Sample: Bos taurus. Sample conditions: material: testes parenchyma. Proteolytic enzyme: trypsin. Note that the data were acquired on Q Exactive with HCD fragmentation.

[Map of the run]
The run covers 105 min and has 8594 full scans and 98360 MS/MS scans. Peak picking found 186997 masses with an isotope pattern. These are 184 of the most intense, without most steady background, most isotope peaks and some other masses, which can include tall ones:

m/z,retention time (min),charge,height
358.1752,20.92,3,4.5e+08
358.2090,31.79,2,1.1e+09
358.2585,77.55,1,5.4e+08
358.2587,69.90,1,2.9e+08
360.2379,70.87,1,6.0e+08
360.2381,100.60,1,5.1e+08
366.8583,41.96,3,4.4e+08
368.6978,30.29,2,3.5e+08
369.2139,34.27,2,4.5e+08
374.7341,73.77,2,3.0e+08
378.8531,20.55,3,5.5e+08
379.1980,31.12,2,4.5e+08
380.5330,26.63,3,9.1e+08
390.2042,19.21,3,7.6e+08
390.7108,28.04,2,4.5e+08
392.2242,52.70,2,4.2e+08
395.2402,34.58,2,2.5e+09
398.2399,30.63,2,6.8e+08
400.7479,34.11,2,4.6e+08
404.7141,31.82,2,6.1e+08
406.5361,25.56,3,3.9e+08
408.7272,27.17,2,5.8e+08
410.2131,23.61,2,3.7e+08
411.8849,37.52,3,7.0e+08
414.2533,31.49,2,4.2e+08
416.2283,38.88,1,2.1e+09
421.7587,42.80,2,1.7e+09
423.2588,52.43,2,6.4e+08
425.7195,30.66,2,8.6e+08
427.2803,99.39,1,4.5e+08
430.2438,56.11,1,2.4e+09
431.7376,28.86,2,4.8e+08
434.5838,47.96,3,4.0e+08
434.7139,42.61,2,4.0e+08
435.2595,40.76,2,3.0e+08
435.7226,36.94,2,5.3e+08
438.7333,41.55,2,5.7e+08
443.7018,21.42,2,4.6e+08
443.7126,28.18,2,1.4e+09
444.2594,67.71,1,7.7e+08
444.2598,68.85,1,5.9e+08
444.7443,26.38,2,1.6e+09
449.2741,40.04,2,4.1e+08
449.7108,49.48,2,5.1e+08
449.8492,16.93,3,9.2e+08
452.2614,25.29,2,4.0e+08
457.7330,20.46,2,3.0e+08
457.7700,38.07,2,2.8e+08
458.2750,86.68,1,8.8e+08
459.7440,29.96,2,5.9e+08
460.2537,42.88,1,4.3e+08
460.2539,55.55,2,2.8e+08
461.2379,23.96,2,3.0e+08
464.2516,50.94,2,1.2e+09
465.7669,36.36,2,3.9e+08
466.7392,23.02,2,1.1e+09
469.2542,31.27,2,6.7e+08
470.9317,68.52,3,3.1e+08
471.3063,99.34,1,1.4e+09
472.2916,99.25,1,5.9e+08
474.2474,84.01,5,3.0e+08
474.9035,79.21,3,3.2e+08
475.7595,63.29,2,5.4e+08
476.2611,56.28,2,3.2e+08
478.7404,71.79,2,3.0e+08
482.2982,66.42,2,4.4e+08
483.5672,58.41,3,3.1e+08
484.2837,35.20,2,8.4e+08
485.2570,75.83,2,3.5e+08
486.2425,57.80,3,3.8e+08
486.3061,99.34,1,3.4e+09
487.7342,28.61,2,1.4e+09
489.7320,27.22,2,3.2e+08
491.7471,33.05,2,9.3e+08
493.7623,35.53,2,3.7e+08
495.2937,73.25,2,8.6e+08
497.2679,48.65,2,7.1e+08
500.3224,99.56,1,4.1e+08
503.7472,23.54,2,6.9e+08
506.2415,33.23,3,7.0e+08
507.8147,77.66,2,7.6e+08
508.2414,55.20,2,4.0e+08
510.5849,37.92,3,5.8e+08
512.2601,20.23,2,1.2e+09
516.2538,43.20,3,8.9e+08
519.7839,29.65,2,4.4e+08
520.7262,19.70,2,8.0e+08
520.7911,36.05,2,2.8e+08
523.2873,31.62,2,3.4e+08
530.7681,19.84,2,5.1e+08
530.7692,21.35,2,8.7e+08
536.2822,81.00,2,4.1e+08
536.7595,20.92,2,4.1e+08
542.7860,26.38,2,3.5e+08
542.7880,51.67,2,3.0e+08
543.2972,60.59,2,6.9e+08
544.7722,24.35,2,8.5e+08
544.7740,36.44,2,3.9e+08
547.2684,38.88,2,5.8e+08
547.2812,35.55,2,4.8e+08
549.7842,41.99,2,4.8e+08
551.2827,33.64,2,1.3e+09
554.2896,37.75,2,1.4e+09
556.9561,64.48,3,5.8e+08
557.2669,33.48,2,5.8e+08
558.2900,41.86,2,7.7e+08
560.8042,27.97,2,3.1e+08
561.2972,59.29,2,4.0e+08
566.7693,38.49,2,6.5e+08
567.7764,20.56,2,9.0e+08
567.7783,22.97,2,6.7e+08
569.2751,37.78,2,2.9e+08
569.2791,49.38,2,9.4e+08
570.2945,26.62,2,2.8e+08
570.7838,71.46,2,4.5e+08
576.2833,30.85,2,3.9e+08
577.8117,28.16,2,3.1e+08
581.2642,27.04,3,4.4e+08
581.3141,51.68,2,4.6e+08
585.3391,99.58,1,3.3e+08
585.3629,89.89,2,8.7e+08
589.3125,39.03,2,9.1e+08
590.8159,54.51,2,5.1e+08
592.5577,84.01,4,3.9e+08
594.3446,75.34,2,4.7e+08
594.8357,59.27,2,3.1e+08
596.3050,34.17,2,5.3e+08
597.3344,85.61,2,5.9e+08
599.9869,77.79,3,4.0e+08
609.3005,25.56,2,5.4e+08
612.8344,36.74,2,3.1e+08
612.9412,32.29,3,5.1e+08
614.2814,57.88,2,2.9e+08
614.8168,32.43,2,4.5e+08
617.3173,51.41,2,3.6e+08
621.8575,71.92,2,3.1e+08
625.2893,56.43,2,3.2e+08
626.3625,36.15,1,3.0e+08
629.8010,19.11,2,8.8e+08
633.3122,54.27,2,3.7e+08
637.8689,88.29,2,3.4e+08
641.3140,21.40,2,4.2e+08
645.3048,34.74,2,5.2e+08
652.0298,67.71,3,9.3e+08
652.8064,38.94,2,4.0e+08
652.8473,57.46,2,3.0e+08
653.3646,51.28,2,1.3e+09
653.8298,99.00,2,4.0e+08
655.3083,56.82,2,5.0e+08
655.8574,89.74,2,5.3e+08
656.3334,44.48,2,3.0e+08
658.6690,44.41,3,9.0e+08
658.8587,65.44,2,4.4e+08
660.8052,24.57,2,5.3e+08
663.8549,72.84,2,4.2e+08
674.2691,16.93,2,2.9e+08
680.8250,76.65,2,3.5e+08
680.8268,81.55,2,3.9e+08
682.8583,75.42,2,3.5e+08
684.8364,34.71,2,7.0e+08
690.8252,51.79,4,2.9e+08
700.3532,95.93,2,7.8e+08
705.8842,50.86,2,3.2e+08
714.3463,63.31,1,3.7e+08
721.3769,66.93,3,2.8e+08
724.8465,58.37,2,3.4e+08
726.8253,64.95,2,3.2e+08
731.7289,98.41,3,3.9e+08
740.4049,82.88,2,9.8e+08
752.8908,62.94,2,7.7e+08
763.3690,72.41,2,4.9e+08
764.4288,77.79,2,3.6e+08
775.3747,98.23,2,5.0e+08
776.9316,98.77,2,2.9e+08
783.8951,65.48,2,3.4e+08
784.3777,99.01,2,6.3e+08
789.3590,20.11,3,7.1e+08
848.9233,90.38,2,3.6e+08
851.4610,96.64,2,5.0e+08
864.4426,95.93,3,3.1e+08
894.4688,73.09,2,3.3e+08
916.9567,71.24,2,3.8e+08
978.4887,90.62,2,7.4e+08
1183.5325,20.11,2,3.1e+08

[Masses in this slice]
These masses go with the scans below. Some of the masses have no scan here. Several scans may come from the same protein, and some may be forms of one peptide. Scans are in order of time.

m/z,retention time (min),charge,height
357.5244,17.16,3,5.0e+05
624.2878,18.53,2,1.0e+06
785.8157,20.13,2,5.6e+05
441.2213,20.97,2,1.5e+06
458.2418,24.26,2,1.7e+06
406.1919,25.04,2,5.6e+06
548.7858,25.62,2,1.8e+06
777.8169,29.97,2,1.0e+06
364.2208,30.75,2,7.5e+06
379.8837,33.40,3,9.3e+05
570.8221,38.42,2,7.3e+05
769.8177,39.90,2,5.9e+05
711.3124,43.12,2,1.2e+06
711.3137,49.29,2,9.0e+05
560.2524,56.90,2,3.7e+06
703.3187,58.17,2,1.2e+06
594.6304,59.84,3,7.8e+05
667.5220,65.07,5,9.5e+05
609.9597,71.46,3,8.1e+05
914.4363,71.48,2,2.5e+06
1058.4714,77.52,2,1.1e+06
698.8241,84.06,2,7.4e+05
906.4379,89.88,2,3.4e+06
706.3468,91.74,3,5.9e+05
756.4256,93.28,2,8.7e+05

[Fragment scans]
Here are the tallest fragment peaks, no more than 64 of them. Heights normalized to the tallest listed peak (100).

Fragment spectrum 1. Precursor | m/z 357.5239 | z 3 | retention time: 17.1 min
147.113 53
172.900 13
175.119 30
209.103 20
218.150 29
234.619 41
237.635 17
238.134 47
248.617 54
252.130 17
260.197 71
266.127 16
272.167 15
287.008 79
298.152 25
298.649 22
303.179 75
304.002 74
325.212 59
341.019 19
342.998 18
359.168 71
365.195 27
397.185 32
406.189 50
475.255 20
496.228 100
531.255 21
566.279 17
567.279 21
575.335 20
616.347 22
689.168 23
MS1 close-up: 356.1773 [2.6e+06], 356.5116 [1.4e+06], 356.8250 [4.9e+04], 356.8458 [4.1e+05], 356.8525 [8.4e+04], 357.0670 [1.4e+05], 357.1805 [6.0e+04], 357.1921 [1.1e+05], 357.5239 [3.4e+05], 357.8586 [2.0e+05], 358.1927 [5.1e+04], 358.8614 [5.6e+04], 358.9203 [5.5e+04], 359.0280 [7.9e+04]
Interpreted peaks: y1 (147.113), b4^2 (248.617), y2 (260.197), b5^2 (298.152), b3 (359.168), b7-H2O^2 (397.185), b7^2 (406.189), b4 (496.228)
Leading candidate: RSDHVTDLK [almost certain]
Source protein: Protein MGARP (MGARP, A6QLZ1)

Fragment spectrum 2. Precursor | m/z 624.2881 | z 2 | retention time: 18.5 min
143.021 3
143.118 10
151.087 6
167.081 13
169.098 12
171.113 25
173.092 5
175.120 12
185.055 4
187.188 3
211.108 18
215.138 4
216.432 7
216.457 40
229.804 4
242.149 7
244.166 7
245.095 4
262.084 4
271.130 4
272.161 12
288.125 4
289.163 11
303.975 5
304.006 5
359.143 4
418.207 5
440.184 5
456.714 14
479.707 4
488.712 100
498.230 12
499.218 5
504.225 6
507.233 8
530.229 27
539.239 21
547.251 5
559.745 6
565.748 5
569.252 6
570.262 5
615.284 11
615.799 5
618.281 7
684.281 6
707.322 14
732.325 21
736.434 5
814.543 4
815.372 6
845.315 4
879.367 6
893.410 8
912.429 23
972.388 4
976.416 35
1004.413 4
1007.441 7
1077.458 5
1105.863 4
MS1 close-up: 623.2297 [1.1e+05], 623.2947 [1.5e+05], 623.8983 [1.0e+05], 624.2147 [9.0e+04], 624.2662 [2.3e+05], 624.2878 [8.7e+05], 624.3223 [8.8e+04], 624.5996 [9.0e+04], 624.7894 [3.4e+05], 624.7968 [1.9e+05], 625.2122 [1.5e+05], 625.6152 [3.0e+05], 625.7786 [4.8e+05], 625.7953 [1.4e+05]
Interpreted peaks: a2 (143.118), b2 (171.113), AT internal (173.092), y1 (175.120), a3 (244.166), PM(ox) internal (245.095), M(ox)N internal (262.084), b3 (272.161), y2 (289.163), y3 (418.207), y7^2 (440.184), y8-CH4SO^2 (456.714), y8-H2O^2 (479.707), y8^2 (488.712), b5-H2O (498.230), y4-NH3 (530.229), y9^2 (539.239), y4 (547.251), y10-H2O^2 (565.748), prec-H2O^2 (615.284), y5 (618.281), y6 (732.325), y7-CH4SO (815.372), y7 (879.367), y8 (976.416), y9 (1077.458)
Leading candidate: VATPM(ox)NAEENR [almost certain]
Source protein: Mannose-binding protein C (MBL, O02659)

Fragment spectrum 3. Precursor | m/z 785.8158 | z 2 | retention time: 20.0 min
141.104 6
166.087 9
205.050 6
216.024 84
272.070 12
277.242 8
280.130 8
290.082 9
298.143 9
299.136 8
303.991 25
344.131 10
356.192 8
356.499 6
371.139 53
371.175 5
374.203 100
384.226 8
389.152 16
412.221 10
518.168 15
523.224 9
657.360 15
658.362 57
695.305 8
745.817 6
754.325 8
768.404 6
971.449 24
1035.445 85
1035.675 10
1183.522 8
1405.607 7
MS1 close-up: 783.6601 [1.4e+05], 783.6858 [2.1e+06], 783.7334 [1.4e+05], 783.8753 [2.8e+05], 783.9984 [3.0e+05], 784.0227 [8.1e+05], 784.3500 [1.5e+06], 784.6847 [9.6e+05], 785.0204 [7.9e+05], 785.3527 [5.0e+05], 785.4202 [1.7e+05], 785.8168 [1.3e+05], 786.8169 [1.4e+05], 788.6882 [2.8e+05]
Interpreted peaks: b2-H2O (272.070), b2 (290.082), b3-H2O (371.139), b3 (389.152), b4-H2O (518.168), y5 (523.224), y7 (695.305), y11-CH4SO (971.449), y11 (1035.445)
Leading candidate: EC(cam)VM(ox)PGGETAGDM(ox)GK [highly likely]
Source protein: DNA mismatch repair protein Msh2 (MSH2, Q3MHE4)

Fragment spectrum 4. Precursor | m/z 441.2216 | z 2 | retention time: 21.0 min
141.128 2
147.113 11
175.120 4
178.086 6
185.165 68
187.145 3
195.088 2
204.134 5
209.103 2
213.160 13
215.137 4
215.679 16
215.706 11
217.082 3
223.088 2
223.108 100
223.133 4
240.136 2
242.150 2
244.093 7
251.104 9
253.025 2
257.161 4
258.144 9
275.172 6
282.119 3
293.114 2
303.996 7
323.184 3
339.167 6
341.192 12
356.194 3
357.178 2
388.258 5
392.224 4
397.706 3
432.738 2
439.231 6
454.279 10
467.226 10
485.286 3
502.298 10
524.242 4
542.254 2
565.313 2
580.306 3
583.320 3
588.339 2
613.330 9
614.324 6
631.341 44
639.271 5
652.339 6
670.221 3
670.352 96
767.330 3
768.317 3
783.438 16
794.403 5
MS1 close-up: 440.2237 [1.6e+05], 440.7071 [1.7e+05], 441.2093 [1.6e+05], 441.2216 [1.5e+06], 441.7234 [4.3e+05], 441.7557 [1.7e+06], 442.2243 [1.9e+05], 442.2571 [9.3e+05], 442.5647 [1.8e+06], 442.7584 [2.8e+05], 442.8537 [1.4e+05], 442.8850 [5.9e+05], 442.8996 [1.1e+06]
Interpreted peaks: y1 (147.113), a2 (223.108), b2 (251.104), y2-H2O (257.161), y2-NH3 (258.144), y2 (275.172), ENL-H2O internal (339.167), NLQ internal (356.194), ENL internal (357.178), y3 (388.258), y6^2 (397.706), y4 (502.298), y5-H2O (613.330), y5 (631.341), y6 (794.403)
Leading candidate: SYENLQK [almost certain]
Source protein: MutS homolog 3 (MSH3, A0A3Q1NHH2)
Probable second peptide in the scan: VISELHGK, charge 2, m/z 441.76; its peaks: y2 (204.134), b2 (213.160), y3 (341.192), y4 (454.279), y5 (583.320), y6 (670.352), y7 (783.438)

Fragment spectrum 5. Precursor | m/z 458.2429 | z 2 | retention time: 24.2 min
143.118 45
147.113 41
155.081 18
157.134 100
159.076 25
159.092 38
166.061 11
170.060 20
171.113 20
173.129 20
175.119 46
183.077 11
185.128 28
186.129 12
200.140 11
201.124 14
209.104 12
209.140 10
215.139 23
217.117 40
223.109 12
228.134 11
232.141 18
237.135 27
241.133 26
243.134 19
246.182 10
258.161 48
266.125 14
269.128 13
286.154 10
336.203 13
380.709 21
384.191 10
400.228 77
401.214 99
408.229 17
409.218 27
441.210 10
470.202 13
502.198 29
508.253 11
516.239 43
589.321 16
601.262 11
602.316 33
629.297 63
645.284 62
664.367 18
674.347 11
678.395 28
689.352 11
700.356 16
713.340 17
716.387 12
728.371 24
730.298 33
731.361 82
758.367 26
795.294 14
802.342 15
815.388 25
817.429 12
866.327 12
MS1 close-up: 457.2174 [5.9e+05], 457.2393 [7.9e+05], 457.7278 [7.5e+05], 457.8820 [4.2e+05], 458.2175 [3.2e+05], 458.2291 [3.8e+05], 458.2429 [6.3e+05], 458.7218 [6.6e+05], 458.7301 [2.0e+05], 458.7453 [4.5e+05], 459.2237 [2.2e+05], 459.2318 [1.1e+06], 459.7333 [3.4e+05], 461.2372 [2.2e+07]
Interpreted peaks: y1 (147.113), a2 (157.134), b2 (185.128), y2 (246.182), b5 (516.239), y6 (602.316), y7-H2O (713.340), y7 (731.361)
Leading candidate: ALESDGPVK [almost certain]
Source protein: MutS homolog 3 (MSH3, A0A3Q1NHH2)
Probable second peptide in the scan: TGLEDPER, charge 2, m/z 458.72; its peaks: b2 (159.076), y1 (175.119), y3 (401.214), y5 (645.284), y6 (758.367), y7 (815.388)

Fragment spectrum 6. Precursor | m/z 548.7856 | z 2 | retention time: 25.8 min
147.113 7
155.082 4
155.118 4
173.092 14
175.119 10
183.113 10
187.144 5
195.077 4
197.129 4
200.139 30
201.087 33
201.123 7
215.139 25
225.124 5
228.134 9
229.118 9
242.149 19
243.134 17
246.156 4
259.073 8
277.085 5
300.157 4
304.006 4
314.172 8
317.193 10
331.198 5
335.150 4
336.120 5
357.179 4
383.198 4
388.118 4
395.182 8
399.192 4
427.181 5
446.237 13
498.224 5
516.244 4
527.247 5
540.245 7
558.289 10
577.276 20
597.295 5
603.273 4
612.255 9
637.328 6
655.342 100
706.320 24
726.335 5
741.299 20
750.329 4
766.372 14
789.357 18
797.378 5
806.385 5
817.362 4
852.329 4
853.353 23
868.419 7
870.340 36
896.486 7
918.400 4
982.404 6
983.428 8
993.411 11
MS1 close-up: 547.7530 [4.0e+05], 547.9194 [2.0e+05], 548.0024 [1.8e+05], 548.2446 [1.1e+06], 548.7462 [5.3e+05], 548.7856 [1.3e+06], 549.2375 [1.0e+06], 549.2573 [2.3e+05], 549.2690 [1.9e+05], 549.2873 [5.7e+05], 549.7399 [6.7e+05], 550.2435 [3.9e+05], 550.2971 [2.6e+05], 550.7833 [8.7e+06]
Interpreted peaks: y1 (147.113), a2 (173.092), b2 (201.087), b3 (314.172), y7-H2O^2 (383.198), y5 (558.289), y6-H2O (637.328), y6 (655.342), y7-NH3 (766.372), y8 (896.486)
Leading candidate: AELQPPQGEK [almost certain]
Source protein: Protein MGARP (MGARP, A6QLZ1)
Probable second peptide in the scan: NLEENYC(cam)R, charge 2, m/z 549.24; its peaks: y1 (175.119), b2 (228.134), y2 (335.150), b3 (357.179), y4 (612.255), y5 (741.299), y6 (870.340), y7 (983.428)

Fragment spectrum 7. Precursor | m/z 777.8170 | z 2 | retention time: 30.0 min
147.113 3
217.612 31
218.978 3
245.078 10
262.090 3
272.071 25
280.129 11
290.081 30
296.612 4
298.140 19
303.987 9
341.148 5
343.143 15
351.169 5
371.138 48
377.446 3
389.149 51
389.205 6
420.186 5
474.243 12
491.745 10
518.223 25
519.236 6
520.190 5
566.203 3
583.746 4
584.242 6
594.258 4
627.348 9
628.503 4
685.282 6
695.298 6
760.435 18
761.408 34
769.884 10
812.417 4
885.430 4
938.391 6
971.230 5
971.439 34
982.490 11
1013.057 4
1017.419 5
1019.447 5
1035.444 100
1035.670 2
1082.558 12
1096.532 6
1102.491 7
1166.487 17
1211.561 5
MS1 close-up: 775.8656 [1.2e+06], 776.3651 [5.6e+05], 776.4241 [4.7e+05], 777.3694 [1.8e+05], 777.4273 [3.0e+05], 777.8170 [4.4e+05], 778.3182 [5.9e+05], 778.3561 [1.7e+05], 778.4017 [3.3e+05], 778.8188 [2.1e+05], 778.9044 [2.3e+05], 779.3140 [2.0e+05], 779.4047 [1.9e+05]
Against scan 3, the neutral mass is about 16.00 Da lighter. Shared peaks include that scan's b2, b3, y7 and y11.
Interpreted peaks: y1 (147.113), a2 (262.090), b2-H2O (272.071), b2 (290.081), PGGE internal (341.148), MPGG internal (343.143), y3 (351.169), b3-H2O (371.138), b3 (389.149), y11^2 (518.223), b4 (520.190), y12^2 (583.746), y6 (594.258), y7 (695.298), y10 (938.391), y11-CH4SO (971.439), y11 (1035.444), y12-CH4SO (1102.491), y12 (1166.487)
Leading candidate: EC(cam)VMPGGETAGDM(ox)GK [almost certain]
Source protein: DNA mismatch repair protein Msh2 (MSH2, Q3MHE4)

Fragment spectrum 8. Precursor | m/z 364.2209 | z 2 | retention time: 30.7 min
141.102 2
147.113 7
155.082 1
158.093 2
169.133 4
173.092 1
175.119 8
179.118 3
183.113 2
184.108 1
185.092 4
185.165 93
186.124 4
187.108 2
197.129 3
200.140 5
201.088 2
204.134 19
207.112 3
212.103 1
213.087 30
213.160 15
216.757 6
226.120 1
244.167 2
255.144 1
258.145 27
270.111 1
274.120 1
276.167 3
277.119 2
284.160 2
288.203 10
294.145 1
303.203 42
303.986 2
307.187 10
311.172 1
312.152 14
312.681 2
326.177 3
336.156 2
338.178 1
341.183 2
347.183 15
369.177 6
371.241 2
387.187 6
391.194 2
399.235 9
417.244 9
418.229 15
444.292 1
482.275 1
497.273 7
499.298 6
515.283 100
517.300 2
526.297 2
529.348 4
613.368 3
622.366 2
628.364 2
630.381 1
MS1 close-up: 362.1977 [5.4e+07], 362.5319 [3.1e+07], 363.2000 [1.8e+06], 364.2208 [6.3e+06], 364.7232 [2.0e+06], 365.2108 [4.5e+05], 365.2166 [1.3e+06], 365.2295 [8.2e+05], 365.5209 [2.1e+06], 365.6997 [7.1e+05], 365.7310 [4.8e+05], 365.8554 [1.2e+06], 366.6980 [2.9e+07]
Interpreted peaks: y1 (147.113), PD-CO internal (185.092), a2 (185.165), y2-H2O (186.124), y2-NH3 (187.108), y2 (204.134), PD internal (213.087), b2 (213.160), y5^2 (258.145), y3 (303.203), PDVG internal (369.177), y4 (418.229), y5-H2O (497.273), y5 (515.283), y6 (628.364)
Leading candidate: VIPDVGK [almost certain]
Source protein: Steroidogenic acute regulatory protein, mitochondrial (STAR, Q28918)

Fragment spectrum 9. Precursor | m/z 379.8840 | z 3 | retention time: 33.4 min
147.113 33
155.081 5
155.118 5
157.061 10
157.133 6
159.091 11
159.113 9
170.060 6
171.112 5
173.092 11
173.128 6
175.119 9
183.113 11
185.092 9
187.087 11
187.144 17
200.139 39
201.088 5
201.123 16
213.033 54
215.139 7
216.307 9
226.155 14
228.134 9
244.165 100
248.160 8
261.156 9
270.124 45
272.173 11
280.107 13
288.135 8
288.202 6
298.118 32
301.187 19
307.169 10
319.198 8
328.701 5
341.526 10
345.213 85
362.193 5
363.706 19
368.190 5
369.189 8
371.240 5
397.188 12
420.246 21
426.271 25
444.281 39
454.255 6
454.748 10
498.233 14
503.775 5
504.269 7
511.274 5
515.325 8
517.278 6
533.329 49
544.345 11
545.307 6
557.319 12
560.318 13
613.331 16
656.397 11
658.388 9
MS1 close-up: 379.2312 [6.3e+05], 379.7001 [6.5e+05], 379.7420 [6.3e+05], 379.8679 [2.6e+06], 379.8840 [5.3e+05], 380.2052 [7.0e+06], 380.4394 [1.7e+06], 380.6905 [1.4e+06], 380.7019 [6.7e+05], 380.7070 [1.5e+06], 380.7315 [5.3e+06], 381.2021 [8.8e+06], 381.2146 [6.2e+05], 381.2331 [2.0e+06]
Interpreted peaks: y1 (175.119), y2 (288.202), y8-H2O^2 (503.775), y8-NH3^2 (504.269), y4 (545.307), y5 (658.388)
Leading candidate: IQTHLQEIR [highly likely]
Source protein: MutS homolog 3 (MSH3, A0A3Q1NHH2)

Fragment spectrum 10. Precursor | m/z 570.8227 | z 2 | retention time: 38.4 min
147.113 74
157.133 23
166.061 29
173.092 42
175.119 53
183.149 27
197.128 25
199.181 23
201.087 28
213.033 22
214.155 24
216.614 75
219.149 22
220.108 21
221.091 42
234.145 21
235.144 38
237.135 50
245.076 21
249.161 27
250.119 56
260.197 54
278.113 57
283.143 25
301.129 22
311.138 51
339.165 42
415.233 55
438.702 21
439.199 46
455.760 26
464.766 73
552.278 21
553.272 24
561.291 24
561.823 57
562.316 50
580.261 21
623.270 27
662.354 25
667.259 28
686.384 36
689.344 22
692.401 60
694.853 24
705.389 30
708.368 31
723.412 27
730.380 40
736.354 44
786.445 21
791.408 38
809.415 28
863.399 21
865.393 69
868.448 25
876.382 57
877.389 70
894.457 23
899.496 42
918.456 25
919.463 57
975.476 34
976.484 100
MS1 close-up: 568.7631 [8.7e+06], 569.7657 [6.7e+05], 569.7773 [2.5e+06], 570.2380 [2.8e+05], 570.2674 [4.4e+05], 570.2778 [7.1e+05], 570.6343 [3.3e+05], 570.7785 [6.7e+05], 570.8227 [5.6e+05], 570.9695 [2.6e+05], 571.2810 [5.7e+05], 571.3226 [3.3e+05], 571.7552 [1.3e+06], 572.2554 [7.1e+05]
Interpreted peaks: y1 (147.113), a2 (214.155), y2 (234.145), b3-NH3 (339.165), b5-NH3 (552.278), prec-H2O^2 (561.823), prec-NH3^2 (562.316), y6 (686.384), y8 (899.496)
Leading candidate: QLNVNPQISK [highly likely]
Source protein: tRNA (guanine(37)-N(1))-methyltransferase (TRMT5, Q3MHN8)

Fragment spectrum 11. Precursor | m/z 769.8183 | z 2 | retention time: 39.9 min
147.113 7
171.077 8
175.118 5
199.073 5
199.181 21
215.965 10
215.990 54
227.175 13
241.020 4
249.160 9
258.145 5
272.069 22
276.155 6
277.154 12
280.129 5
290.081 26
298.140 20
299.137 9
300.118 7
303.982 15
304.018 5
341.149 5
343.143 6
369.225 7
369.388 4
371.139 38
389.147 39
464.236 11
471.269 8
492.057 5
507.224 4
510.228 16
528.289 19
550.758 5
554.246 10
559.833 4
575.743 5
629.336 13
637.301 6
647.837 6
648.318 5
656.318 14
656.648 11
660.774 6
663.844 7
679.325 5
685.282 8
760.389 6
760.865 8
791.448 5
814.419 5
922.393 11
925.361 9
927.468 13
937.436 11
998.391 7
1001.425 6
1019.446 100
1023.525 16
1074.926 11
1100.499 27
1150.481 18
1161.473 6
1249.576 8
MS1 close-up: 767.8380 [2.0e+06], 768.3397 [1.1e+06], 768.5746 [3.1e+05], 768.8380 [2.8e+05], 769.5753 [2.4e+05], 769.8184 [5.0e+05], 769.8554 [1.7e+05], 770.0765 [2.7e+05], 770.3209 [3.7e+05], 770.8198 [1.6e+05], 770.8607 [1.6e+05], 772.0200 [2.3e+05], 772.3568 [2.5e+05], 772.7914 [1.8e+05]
Relative to scan 7, this peptide measures about 16.00 Da lighter. Recurring here: scan 7's b2, b3 and y1. Moved by the same mass, divided by the ion's charge: that scan's y10 to 922.393, y11 to 1019.446, y11^2 to 510.228, y12 to 1150.481, y12^2 to 575.743.
Interpreted peaks: y1 (147.113), b2-H2O (272.069), b2 (290.081), MPGG internal (343.143), b3-H2O (371.139), b3 (389.147), y5 (507.224), y11^2 (510.228), y12^2 (575.743), y10 (922.393), y11-H2O (1001.425), y11 (1019.446), y12 (1150.481), y13 (1249.576)
Leading candidate: EC(cam)VMPGGETAGDMGK [highly likely]
Source protein: DNA mismatch repair protein Msh2 (MSH2, Q3MHE4)

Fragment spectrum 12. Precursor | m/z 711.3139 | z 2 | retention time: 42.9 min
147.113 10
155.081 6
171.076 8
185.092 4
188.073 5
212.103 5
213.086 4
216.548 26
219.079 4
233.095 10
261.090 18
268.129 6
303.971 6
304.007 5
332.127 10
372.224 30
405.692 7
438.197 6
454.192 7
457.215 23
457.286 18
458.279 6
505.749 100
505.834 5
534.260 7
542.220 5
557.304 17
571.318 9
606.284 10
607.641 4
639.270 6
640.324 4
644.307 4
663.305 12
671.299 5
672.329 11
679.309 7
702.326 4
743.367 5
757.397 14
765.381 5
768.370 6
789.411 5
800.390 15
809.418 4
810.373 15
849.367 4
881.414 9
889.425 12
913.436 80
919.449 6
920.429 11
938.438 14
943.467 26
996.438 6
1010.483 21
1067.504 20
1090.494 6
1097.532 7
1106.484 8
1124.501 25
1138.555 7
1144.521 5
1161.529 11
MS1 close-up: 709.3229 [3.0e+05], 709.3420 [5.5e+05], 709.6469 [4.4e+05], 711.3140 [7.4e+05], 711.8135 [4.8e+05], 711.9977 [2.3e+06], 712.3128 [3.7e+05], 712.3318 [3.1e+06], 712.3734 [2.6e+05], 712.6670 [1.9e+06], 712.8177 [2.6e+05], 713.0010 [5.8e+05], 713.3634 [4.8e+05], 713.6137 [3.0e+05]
Interpreted peaks: y1 (147.113), a2 (233.095), b2 (261.090), b3 (332.127), y5 (571.318), prec-CH4SO^2 (679.309), y6 (757.397), y8 (943.467), y9 (1090.494), y10-CH4SO (1097.532), y10-NH3 (1144.521), y10 (1161.529)
Leading candidate: MEAM(ox)GEWNPNVK [almost certain]
Source protein: Steroidogenic acute regulatory protein, mitochondrial (STAR, Q28918)

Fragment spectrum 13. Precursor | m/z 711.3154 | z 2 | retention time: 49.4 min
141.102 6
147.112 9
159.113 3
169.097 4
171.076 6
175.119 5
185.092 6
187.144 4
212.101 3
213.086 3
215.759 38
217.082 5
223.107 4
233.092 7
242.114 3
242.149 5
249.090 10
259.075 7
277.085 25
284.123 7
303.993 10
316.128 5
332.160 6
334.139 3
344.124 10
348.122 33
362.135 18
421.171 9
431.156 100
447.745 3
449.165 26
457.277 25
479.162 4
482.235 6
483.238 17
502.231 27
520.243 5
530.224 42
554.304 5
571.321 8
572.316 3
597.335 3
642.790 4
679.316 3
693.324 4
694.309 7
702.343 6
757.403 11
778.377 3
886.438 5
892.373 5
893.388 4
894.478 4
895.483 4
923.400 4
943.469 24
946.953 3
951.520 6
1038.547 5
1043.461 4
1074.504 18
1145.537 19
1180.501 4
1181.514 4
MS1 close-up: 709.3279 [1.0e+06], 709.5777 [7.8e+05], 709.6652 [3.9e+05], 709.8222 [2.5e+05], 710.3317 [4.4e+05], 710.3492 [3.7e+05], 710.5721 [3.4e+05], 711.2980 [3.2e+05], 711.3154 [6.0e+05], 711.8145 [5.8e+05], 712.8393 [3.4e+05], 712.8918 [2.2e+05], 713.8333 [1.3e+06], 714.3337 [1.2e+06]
The same precursor as scan 12, but 6 min later. A modification may sit on another residue here, which would move the fragments between the two sites. Recurring here: scan 12's y1, y5, y6 and y8.
Interpreted peaks: y1 (147.112), b2-CH4SO (213.086), a2 (249.090), b2-H2O (259.075), b2 (277.085), b3-CH4SO (284.123), b3 (348.122), y4 (457.277), b4 (479.162), y5 (571.321), prec-CH4SO^2 (679.316), y6 (757.403), y7 (886.438), y8 (943.469), y9 (1074.504), y10 (1145.537)
Leading candidate: M(ox)EAMGEWNPNVK [almost certain]
Source protein: Steroidogenic acute regulatory protein, mitochondrial (STAR, Q28918)

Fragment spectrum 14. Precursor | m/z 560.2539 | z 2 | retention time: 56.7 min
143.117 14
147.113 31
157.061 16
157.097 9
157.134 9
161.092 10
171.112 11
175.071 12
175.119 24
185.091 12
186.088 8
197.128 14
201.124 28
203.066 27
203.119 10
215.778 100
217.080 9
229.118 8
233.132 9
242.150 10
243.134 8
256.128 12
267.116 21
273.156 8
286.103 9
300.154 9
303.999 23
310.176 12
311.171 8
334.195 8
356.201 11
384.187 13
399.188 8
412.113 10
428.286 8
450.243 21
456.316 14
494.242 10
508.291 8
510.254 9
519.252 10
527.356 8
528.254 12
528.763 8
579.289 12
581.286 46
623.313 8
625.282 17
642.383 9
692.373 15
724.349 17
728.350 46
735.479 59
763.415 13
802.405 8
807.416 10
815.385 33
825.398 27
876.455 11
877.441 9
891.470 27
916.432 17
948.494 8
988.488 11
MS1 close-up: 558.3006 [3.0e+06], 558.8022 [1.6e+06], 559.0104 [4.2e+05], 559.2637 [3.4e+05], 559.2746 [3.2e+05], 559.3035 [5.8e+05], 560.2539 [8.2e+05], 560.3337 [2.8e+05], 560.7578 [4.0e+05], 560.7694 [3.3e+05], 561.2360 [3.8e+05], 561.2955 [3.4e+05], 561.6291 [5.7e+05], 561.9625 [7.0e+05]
Interpreted peaks: y1 (147.113), a2 (267.116), y4 (510.254), prec-CH4SO^2 (528.254), y5 (625.282), y6 (724.349), y7 (825.398)
Leading candidate: M(ox)FTVDSFEK [highly likely]
Source protein: tRNA (guanine(37)-N(1))-methyltransferase (TRMT5, Q3MHN8)
Probable second peptide in the scan: SDTSFMFQR, charge 2, m/z 559.75; its peaks: y1 (175.119), b2 (203.066), y3 (450.243), y4 (581.286), y5 (728.350), y6 (815.385), y7 (916.432)

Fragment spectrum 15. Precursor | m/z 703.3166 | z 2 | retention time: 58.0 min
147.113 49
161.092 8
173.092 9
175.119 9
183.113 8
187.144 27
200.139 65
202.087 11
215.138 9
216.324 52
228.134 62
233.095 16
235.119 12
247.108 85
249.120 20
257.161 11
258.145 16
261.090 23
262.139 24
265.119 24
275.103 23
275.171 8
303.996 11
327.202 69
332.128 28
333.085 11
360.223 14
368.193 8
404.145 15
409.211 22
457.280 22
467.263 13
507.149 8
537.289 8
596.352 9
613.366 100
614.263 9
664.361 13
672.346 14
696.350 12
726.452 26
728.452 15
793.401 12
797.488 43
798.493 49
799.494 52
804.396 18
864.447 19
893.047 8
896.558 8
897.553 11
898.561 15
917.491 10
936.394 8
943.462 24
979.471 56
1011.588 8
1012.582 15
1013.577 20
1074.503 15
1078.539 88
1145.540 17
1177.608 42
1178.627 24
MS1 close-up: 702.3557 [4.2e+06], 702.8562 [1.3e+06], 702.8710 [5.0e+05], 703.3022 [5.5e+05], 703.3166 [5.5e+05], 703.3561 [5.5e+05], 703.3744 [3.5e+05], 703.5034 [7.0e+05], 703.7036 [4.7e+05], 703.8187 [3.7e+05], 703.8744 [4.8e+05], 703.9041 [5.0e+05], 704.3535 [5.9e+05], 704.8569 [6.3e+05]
Relative to scan 12, this peptide measures about 15.99 Da lighter. Shared peaks include scan 12's b2, b3, y1 and y8. Moved by the same mass: that scan's y9 to 1074.503, y10 to 1145.540.
Interpreted peaks: y1 (147.113), a2 (233.095), b2 (261.090), b3 (332.128), y3 (360.223), y4 (457.280), y8 (943.462), y9 (1074.503), y10 (1145.540)
Leading candidate: MEAMGEWNPNVK [highly likely]
Source protein: Steroidogenic acute regulatory protein, mitochondrial (STAR, Q28918)
Probable second peptide in the scan: NLVVDAETTSSLR, charge 2, m/z 702.87; its peaks: y1 (175.119), b2 (228.134), b3 (327.202), y6 (664.361), y7 (793.401), y8 (864.447), y9 (979.471), y10 (1078.539), y11 (1177.608)

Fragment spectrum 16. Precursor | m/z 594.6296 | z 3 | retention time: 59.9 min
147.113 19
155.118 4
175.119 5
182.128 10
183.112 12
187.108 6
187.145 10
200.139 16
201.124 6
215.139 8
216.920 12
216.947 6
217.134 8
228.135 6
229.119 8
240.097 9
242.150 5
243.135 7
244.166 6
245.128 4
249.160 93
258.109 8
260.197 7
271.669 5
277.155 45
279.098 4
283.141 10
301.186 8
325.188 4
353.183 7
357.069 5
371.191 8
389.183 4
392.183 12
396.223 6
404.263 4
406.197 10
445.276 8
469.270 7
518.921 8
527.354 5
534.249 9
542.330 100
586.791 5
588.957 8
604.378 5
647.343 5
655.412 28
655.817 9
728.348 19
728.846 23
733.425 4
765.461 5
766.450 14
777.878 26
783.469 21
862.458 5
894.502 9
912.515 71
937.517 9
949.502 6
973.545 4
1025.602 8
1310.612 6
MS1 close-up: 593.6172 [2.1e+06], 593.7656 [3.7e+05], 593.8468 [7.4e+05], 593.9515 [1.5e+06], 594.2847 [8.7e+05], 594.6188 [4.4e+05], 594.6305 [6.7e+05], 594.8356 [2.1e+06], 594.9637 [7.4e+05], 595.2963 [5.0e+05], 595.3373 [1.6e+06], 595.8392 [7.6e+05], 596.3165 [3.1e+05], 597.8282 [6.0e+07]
Interpreted peaks: y1 (147.113), a2 (200.139), b2 (228.135), b3 (325.188), y3 (404.263), y13^3 (518.921), prec-NH3^3 (588.957), y5 (604.378), y11^2 (655.817), y6 (733.425), y13^2 (777.878), y7 (862.458), y8 (949.502)
Leading candidate: QVPFTEMSEESITRK [highly likely]
Source protein: DNA mismatch repair protein Msh2 (MSH2, Q3MHE4)
Probable second peptide in the scan: YLEQLPGQLK, charge 2, m/z 594.84; its peaks: y2 (260.197), b2 (277.155), b3 (406.197), y4 (445.276), y5 (542.330), b5 (647.343), y6 (655.412), y7 (783.469), y8 (912.515), y9 (1025.602)

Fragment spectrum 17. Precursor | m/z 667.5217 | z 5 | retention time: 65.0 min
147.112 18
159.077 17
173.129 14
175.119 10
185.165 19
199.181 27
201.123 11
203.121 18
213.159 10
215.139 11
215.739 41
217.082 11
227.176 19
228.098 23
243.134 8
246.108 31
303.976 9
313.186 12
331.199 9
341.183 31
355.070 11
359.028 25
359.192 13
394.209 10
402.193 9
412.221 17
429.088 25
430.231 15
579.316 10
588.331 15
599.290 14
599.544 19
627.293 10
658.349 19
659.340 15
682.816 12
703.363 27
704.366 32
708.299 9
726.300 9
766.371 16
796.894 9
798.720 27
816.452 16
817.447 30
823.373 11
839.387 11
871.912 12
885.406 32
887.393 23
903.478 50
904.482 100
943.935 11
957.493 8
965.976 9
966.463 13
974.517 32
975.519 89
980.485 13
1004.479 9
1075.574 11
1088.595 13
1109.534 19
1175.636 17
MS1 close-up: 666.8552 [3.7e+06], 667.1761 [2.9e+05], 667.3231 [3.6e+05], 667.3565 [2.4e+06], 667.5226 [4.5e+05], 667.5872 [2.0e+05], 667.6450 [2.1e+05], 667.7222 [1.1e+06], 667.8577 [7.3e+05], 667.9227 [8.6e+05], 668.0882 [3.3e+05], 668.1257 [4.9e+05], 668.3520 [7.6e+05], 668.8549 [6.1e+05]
Interpreted peaks: y1 (175.119), y10^2 (627.293), y11-NH3^2 (682.816), b7-H2O (708.299), b7 (726.300), y20^3 (766.371), y21^3 (798.720), b8 (839.387), b17^2 (871.912), y16^2 (965.976)
Leading candidate: VDDHGTTLTPAASHPNQPLQVGDEAFHWHR [highly likely]
Source protein: Sad1 and UNC84 domain containing 1 (SUN1, A0AAA9TPL0)

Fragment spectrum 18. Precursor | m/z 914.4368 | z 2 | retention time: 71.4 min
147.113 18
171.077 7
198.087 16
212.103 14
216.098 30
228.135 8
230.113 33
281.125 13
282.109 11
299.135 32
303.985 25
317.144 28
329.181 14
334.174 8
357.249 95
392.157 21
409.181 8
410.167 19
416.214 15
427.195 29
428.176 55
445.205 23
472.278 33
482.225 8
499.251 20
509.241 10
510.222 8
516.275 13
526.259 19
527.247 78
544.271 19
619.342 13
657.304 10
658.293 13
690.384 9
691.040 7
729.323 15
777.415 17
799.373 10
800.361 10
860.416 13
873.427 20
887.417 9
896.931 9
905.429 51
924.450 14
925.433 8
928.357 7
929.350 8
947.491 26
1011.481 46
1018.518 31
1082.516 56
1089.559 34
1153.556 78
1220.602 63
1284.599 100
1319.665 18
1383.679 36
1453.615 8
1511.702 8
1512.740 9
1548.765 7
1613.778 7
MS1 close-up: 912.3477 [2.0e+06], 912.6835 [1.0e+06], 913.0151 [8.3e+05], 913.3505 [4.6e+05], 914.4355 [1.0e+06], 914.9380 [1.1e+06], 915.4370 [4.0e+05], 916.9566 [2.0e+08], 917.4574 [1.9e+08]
Interpreted peaks: y1 (147.113), b2-H2O (198.087), TQ-H2O internal (212.103), b2 (216.098), QV internal (228.135), TQ internal (230.113), b3-H2O (299.135), b3 (317.144), TQV internal (329.181), y3 (357.249), STQV internal (416.214), b4-H2O (427.195), b4-NH3 (428.176), b4 (445.205), y4 (472.278), a5 (516.275), b5-H2O (526.259), b5-NH3 (527.247), b5 (544.271), y5 (619.342), b6-H2O (657.304), b6-NH3 (658.293), y6 (690.384), b7-NH3 (729.323), y7 (777.415), b8-H2O (799.373), b8-NH3 (800.361), prec-H2O^2 (905.429), y8 (924.450), y9 (1011.481), y10-CH4SO (1018.518), y10 (1082.516), y11-CH4SO (1089.559), y11 (1153.556), y12-CH4SO (1220.602), y12 (1284.599), y13-CH4SO (1319.665), y13 (1383.679), b14-H2O (1453.615), y14 (1511.702), y15-CH4SO (1548.765)
Leading candidate: QSTQVMAASM(ox)SAFDPLK [almost certain]
Source protein: Trafficking from ER to golgi regulator (TFG, A0A3Q1LKM6)

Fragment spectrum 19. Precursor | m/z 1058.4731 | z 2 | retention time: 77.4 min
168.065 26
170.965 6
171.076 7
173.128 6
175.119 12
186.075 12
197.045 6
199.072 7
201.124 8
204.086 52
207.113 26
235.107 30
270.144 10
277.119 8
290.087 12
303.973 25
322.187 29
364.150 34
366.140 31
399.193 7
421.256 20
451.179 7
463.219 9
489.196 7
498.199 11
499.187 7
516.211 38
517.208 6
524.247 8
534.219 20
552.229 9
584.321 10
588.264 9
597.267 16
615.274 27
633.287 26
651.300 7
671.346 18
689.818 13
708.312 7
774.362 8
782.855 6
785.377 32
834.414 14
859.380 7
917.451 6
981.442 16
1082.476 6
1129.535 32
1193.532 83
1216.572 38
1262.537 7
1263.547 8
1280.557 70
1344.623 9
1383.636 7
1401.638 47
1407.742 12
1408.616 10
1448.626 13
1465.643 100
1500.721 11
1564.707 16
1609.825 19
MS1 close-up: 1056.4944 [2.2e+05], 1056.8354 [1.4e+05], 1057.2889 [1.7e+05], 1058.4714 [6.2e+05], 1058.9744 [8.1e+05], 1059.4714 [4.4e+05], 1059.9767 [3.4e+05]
Interpreted peaks: TV-CO internal (173.128), y1 (175.119), TV internal (201.124), a2 (207.113), b2 (235.107), FE internal (277.119), y2 (322.187), b3 (364.150), y3 (421.256), b4 (451.179), b5-H2O (534.219), b5 (552.229), y4 (584.321), y9-H2O^2 (588.264), y9^2 (597.267), b6-H2O (633.287), b6 (651.300), y5 (671.346), b7 (708.312), y13^2 (782.855), y6 (834.414), y7-CH4SO (917.451), y7 (981.442), y9-CH4SO (1129.535), y9 (1193.532), y10-H2O (1262.537), y10-NH3 (1263.547), y10 (1280.557), y11-CH4SO (1344.623), y12-CH4SO (1401.638), y11 (1408.616), y12-NH3 (1448.626), y12 (1465.643), y13 (1564.707)
Leading candidate: SFESTVGQSPDM(ox)YSYVFR [almost certain]
Source protein: Cation-dependent mannose-6-phosphate receptor (M6PR, P11456)

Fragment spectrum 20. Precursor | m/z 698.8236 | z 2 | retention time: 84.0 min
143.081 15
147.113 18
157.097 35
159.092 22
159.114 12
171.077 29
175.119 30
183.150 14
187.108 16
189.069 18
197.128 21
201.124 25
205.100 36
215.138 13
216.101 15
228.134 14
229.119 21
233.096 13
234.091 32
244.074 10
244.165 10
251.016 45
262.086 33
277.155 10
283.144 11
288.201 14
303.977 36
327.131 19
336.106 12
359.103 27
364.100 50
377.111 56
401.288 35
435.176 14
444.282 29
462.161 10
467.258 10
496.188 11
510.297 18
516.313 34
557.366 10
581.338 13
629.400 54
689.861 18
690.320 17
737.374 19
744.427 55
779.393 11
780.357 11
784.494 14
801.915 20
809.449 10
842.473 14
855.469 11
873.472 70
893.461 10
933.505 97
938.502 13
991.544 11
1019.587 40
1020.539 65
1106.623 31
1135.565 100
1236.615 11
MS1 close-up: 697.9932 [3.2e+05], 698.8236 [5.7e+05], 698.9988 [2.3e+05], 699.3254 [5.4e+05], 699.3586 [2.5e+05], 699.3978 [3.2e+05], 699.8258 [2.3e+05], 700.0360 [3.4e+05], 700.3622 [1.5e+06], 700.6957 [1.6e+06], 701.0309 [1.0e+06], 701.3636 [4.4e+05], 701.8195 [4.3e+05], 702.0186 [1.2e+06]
Interpreted peaks: y1 (175.119), DI-CO internal (201.124), DI internal (229.119), a2 (234.091), b2-H2O (244.074), b2 (262.086), y2 (288.201), b3-H2O (359.103), b3 (377.111), y3 (401.288), y4 (516.313), y5 (629.400), y6 (744.427), y7 (873.472), y8 (1020.539), y9 (1135.565), y10 (1236.615)
Leading candidate: C(cam)TDFEDIDLLR [almost certain]
Source protein: MutS homolog 3 (MSH3, A0A3Q1NHH2)
Probable second peptide in the scan: TMNDLSSQLSPLDLHPSLK, charge 3, m/z 699.36; its peaks: y1 (147.113), b2 (233.096), y4 (444.282), y5 (581.338), y7 (809.449), y9 (1019.587), y10 (1106.623)

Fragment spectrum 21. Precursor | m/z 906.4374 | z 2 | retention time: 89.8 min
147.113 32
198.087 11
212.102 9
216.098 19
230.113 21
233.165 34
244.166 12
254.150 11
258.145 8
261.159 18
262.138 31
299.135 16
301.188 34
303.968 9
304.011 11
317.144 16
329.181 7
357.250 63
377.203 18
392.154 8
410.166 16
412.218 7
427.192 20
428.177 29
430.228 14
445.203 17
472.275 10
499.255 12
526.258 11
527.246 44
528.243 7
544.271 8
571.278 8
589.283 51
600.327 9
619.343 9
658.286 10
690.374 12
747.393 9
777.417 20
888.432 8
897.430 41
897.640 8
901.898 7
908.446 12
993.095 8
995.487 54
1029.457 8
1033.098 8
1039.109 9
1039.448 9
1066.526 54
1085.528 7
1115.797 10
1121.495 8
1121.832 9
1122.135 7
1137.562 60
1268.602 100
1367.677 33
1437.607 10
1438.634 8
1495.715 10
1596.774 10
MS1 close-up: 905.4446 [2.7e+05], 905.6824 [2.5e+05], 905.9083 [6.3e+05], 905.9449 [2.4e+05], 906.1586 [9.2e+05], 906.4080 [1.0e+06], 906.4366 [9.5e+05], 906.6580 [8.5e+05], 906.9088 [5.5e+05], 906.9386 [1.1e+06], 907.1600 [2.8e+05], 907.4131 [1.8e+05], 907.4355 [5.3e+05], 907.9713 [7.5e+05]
Relative to scan 18, this peptide measures about 16.00 Da lighter. Recurring here: scan 18's b4, b5, y1, y3, y4, y5, y6 and y7. Shifted by that mass: scan 18's y8 to 908.446, y9 to 995.487, y10 to 1066.526, y11 to 1137.562, y12 to 1268.602.
Interpreted peaks: y1 (147.113), b2-H2O (198.087), TQ-H2O internal (212.102), b2 (216.098), TQ internal (230.113), b3-H2O (299.135), b3 (317.144), TQV internal (329.181), y3 (357.250), b4-H2O (427.192), b4-NH3 (428.177), b4 (445.203), y4 (472.275), b5-H2O (526.258), b5-NH3 (527.246), b5 (544.271), y5 (619.343), b6-NH3 (658.286), y6 (690.374), y7 (777.417), prec-H2O^2 (897.430), y8 (908.446), y9 (995.487), y10 (1066.526), y11 (1137.562), y12 (1268.602), y13 (1367.677), b14-H2O (1437.607), y14 (1495.715), y15 (1596.774)
Leading candidate: QSTQVMAASMSAFDPLK [almost certain]
Source protein: Trafficking from ER to golgi regulator (TFG, A0A3Q1LKM6)

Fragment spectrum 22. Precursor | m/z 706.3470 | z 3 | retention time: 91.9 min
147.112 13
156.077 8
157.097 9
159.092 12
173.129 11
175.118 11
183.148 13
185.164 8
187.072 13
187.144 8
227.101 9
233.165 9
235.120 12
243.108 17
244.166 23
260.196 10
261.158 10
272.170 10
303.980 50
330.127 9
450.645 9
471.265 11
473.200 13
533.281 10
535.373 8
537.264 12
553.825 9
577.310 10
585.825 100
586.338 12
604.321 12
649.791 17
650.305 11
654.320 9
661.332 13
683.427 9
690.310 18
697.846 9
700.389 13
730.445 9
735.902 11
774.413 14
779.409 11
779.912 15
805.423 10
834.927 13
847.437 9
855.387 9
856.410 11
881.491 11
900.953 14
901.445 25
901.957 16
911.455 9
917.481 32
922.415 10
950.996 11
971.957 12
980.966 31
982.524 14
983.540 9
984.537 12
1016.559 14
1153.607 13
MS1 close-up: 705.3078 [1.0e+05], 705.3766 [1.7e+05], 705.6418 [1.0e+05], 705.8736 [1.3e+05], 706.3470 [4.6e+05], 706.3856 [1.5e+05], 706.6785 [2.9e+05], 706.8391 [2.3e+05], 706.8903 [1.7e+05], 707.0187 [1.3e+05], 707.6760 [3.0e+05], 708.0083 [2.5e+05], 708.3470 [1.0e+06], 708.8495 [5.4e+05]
Interpreted peaks: b2 (157.097), y1 (175.118), y2 (272.170), y4 (533.281), y10^2 (577.310), y5 (604.321), y13^2 (735.902), y14^2 (779.409), y14^2 M+1 (779.912), y15-NH3^2 (834.927), y16^2 (900.953), y8 (917.481), b18^2 (971.957), y17^2 (980.966), y9 (1016.559), y10 (1153.607)
Leading candidate: GVC(cam)DQSFGIHVAELANFPR [almost certain]
Source protein: DNA mismatch repair protein Msh2 (MSH2, Q3MHE4)

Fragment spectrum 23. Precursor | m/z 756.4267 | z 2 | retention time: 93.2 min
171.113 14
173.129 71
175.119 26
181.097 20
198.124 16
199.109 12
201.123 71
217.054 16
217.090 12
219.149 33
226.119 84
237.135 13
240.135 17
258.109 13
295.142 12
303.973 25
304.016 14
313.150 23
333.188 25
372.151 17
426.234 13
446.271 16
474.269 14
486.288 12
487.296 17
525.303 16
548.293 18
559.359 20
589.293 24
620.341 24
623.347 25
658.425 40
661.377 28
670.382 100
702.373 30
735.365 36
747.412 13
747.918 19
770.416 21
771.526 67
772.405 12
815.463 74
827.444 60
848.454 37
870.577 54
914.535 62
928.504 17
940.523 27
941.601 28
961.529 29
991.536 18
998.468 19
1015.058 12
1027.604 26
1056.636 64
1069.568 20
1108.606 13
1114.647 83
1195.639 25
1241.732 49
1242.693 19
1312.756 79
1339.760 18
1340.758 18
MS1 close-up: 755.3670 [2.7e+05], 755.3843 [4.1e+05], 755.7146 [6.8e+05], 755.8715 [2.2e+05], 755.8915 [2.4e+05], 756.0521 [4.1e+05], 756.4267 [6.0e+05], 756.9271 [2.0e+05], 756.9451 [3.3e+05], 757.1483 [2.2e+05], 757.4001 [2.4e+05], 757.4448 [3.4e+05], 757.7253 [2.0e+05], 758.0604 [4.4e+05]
Interpreted peaks: y1 (175.119), PQS-H2O internal (295.142), PQS internal (313.150), PQSL internal (426.234), y4 (474.269), PQSLV internal (525.303), y5 (589.293), y12-H2O^2 (661.377), y12^2 (670.382), y6 (702.373), prec-H2O^2 (747.412), prec-NH3^2 (747.918), y7 (815.463), y8 (914.535), y9 (1027.604), y10 (1114.647), y11 (1242.693), y12 (1339.760), y12 M+1 (1340.758)
Leading candidate: ATPQSLVILDELGR [almost certain]
Source protein: MutS homolog 3 (MSH3, A0A3Q1NHH2)

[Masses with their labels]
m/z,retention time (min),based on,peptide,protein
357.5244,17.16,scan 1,RSDHVTDLK,MGARP
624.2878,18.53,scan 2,VATPM(ox)NAEENR,MBL
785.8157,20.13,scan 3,EC(cam)VM(ox)PGGETAGDM(ox)GK,MSH2
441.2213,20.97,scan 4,SYENLQK,MSH3
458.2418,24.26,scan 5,ALESDGPVK,MSH3
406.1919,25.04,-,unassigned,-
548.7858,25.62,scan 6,AELQPPQGEK,MGARP
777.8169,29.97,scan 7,EC(cam)VMPGGETAGDM(ox)GK,MSH2
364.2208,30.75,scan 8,VIPDVGK,STAR
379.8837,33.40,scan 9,IQTHLQEIR,MSH3
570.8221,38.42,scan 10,QLNVNPQISK,TRMT5
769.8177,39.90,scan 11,EC(cam)VMPGGETAGDMGK,MSH2
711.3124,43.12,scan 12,MEAM(ox)GEWNPNVK,STAR
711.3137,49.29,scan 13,M(ox)EAMGEWNPNVK,STAR
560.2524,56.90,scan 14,M(ox)FTVDSFEK,TRMT5
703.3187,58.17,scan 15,MEAMGEWNPNVK,STAR
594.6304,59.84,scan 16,QVPFTEMSEESITRK,MSH2
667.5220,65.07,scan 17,VDDHGTTLTPAASHPNQPLQVGDEAFHWHR,SUN1
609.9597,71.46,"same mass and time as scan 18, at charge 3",QSTQVMAASM(ox)SAFDPLK,TFG
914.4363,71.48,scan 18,QSTQVMAASM(ox)SAFDPLK,TFG
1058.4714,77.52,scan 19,SFESTVGQSPDM(ox)YSYVFR,M6PR
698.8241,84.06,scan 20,C(cam)TDFEDIDLLR,MSH3
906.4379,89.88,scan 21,QSTQVMAASMSAFDPLK,TFG
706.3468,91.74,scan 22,GVC(cam)DQSFGIHVAELANFPR,MSH2
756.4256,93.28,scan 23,ATPQSLVILDELGR,MSH3

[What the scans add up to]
- Scans 1 and 6: 2 peptides of Protein MGARP (MGARP, A6QLZ1). These scans cover residues 74-82 and 87-96 of its 240 residues.
- Scans 3, 7, 11, 16 and 22: 3 peptides of DNA mismatch repair protein Msh2 (MSH2, Q3MHE4). These scans cover residues 198-212, 820-838 and 893-907 of its 934 residues.
- Scans 4, 5, 9, 20 and 23: 5 peptides of MutS homolog 3 (MSH3, A0A3Q1NHH2). These scans cover residues 79-87, 154-164, 194-200, 712-720 and 952-965 of its 1118 residues.
- Scans 8, 12, 13 and 15: 2 peptides of Steroidogenic acute regulatory protein, mitochondrial (STAR, Q28918). These scans cover residues 112-118 and 141-152 of its 285 residues.
- Scans 10 and 14: 2 peptides of tRNA (guanine(37)-N(1))-methyltransferase (TRMT5, Q3MHN8). These scans cover residues 143-151 and 159-168 of its 497 residues.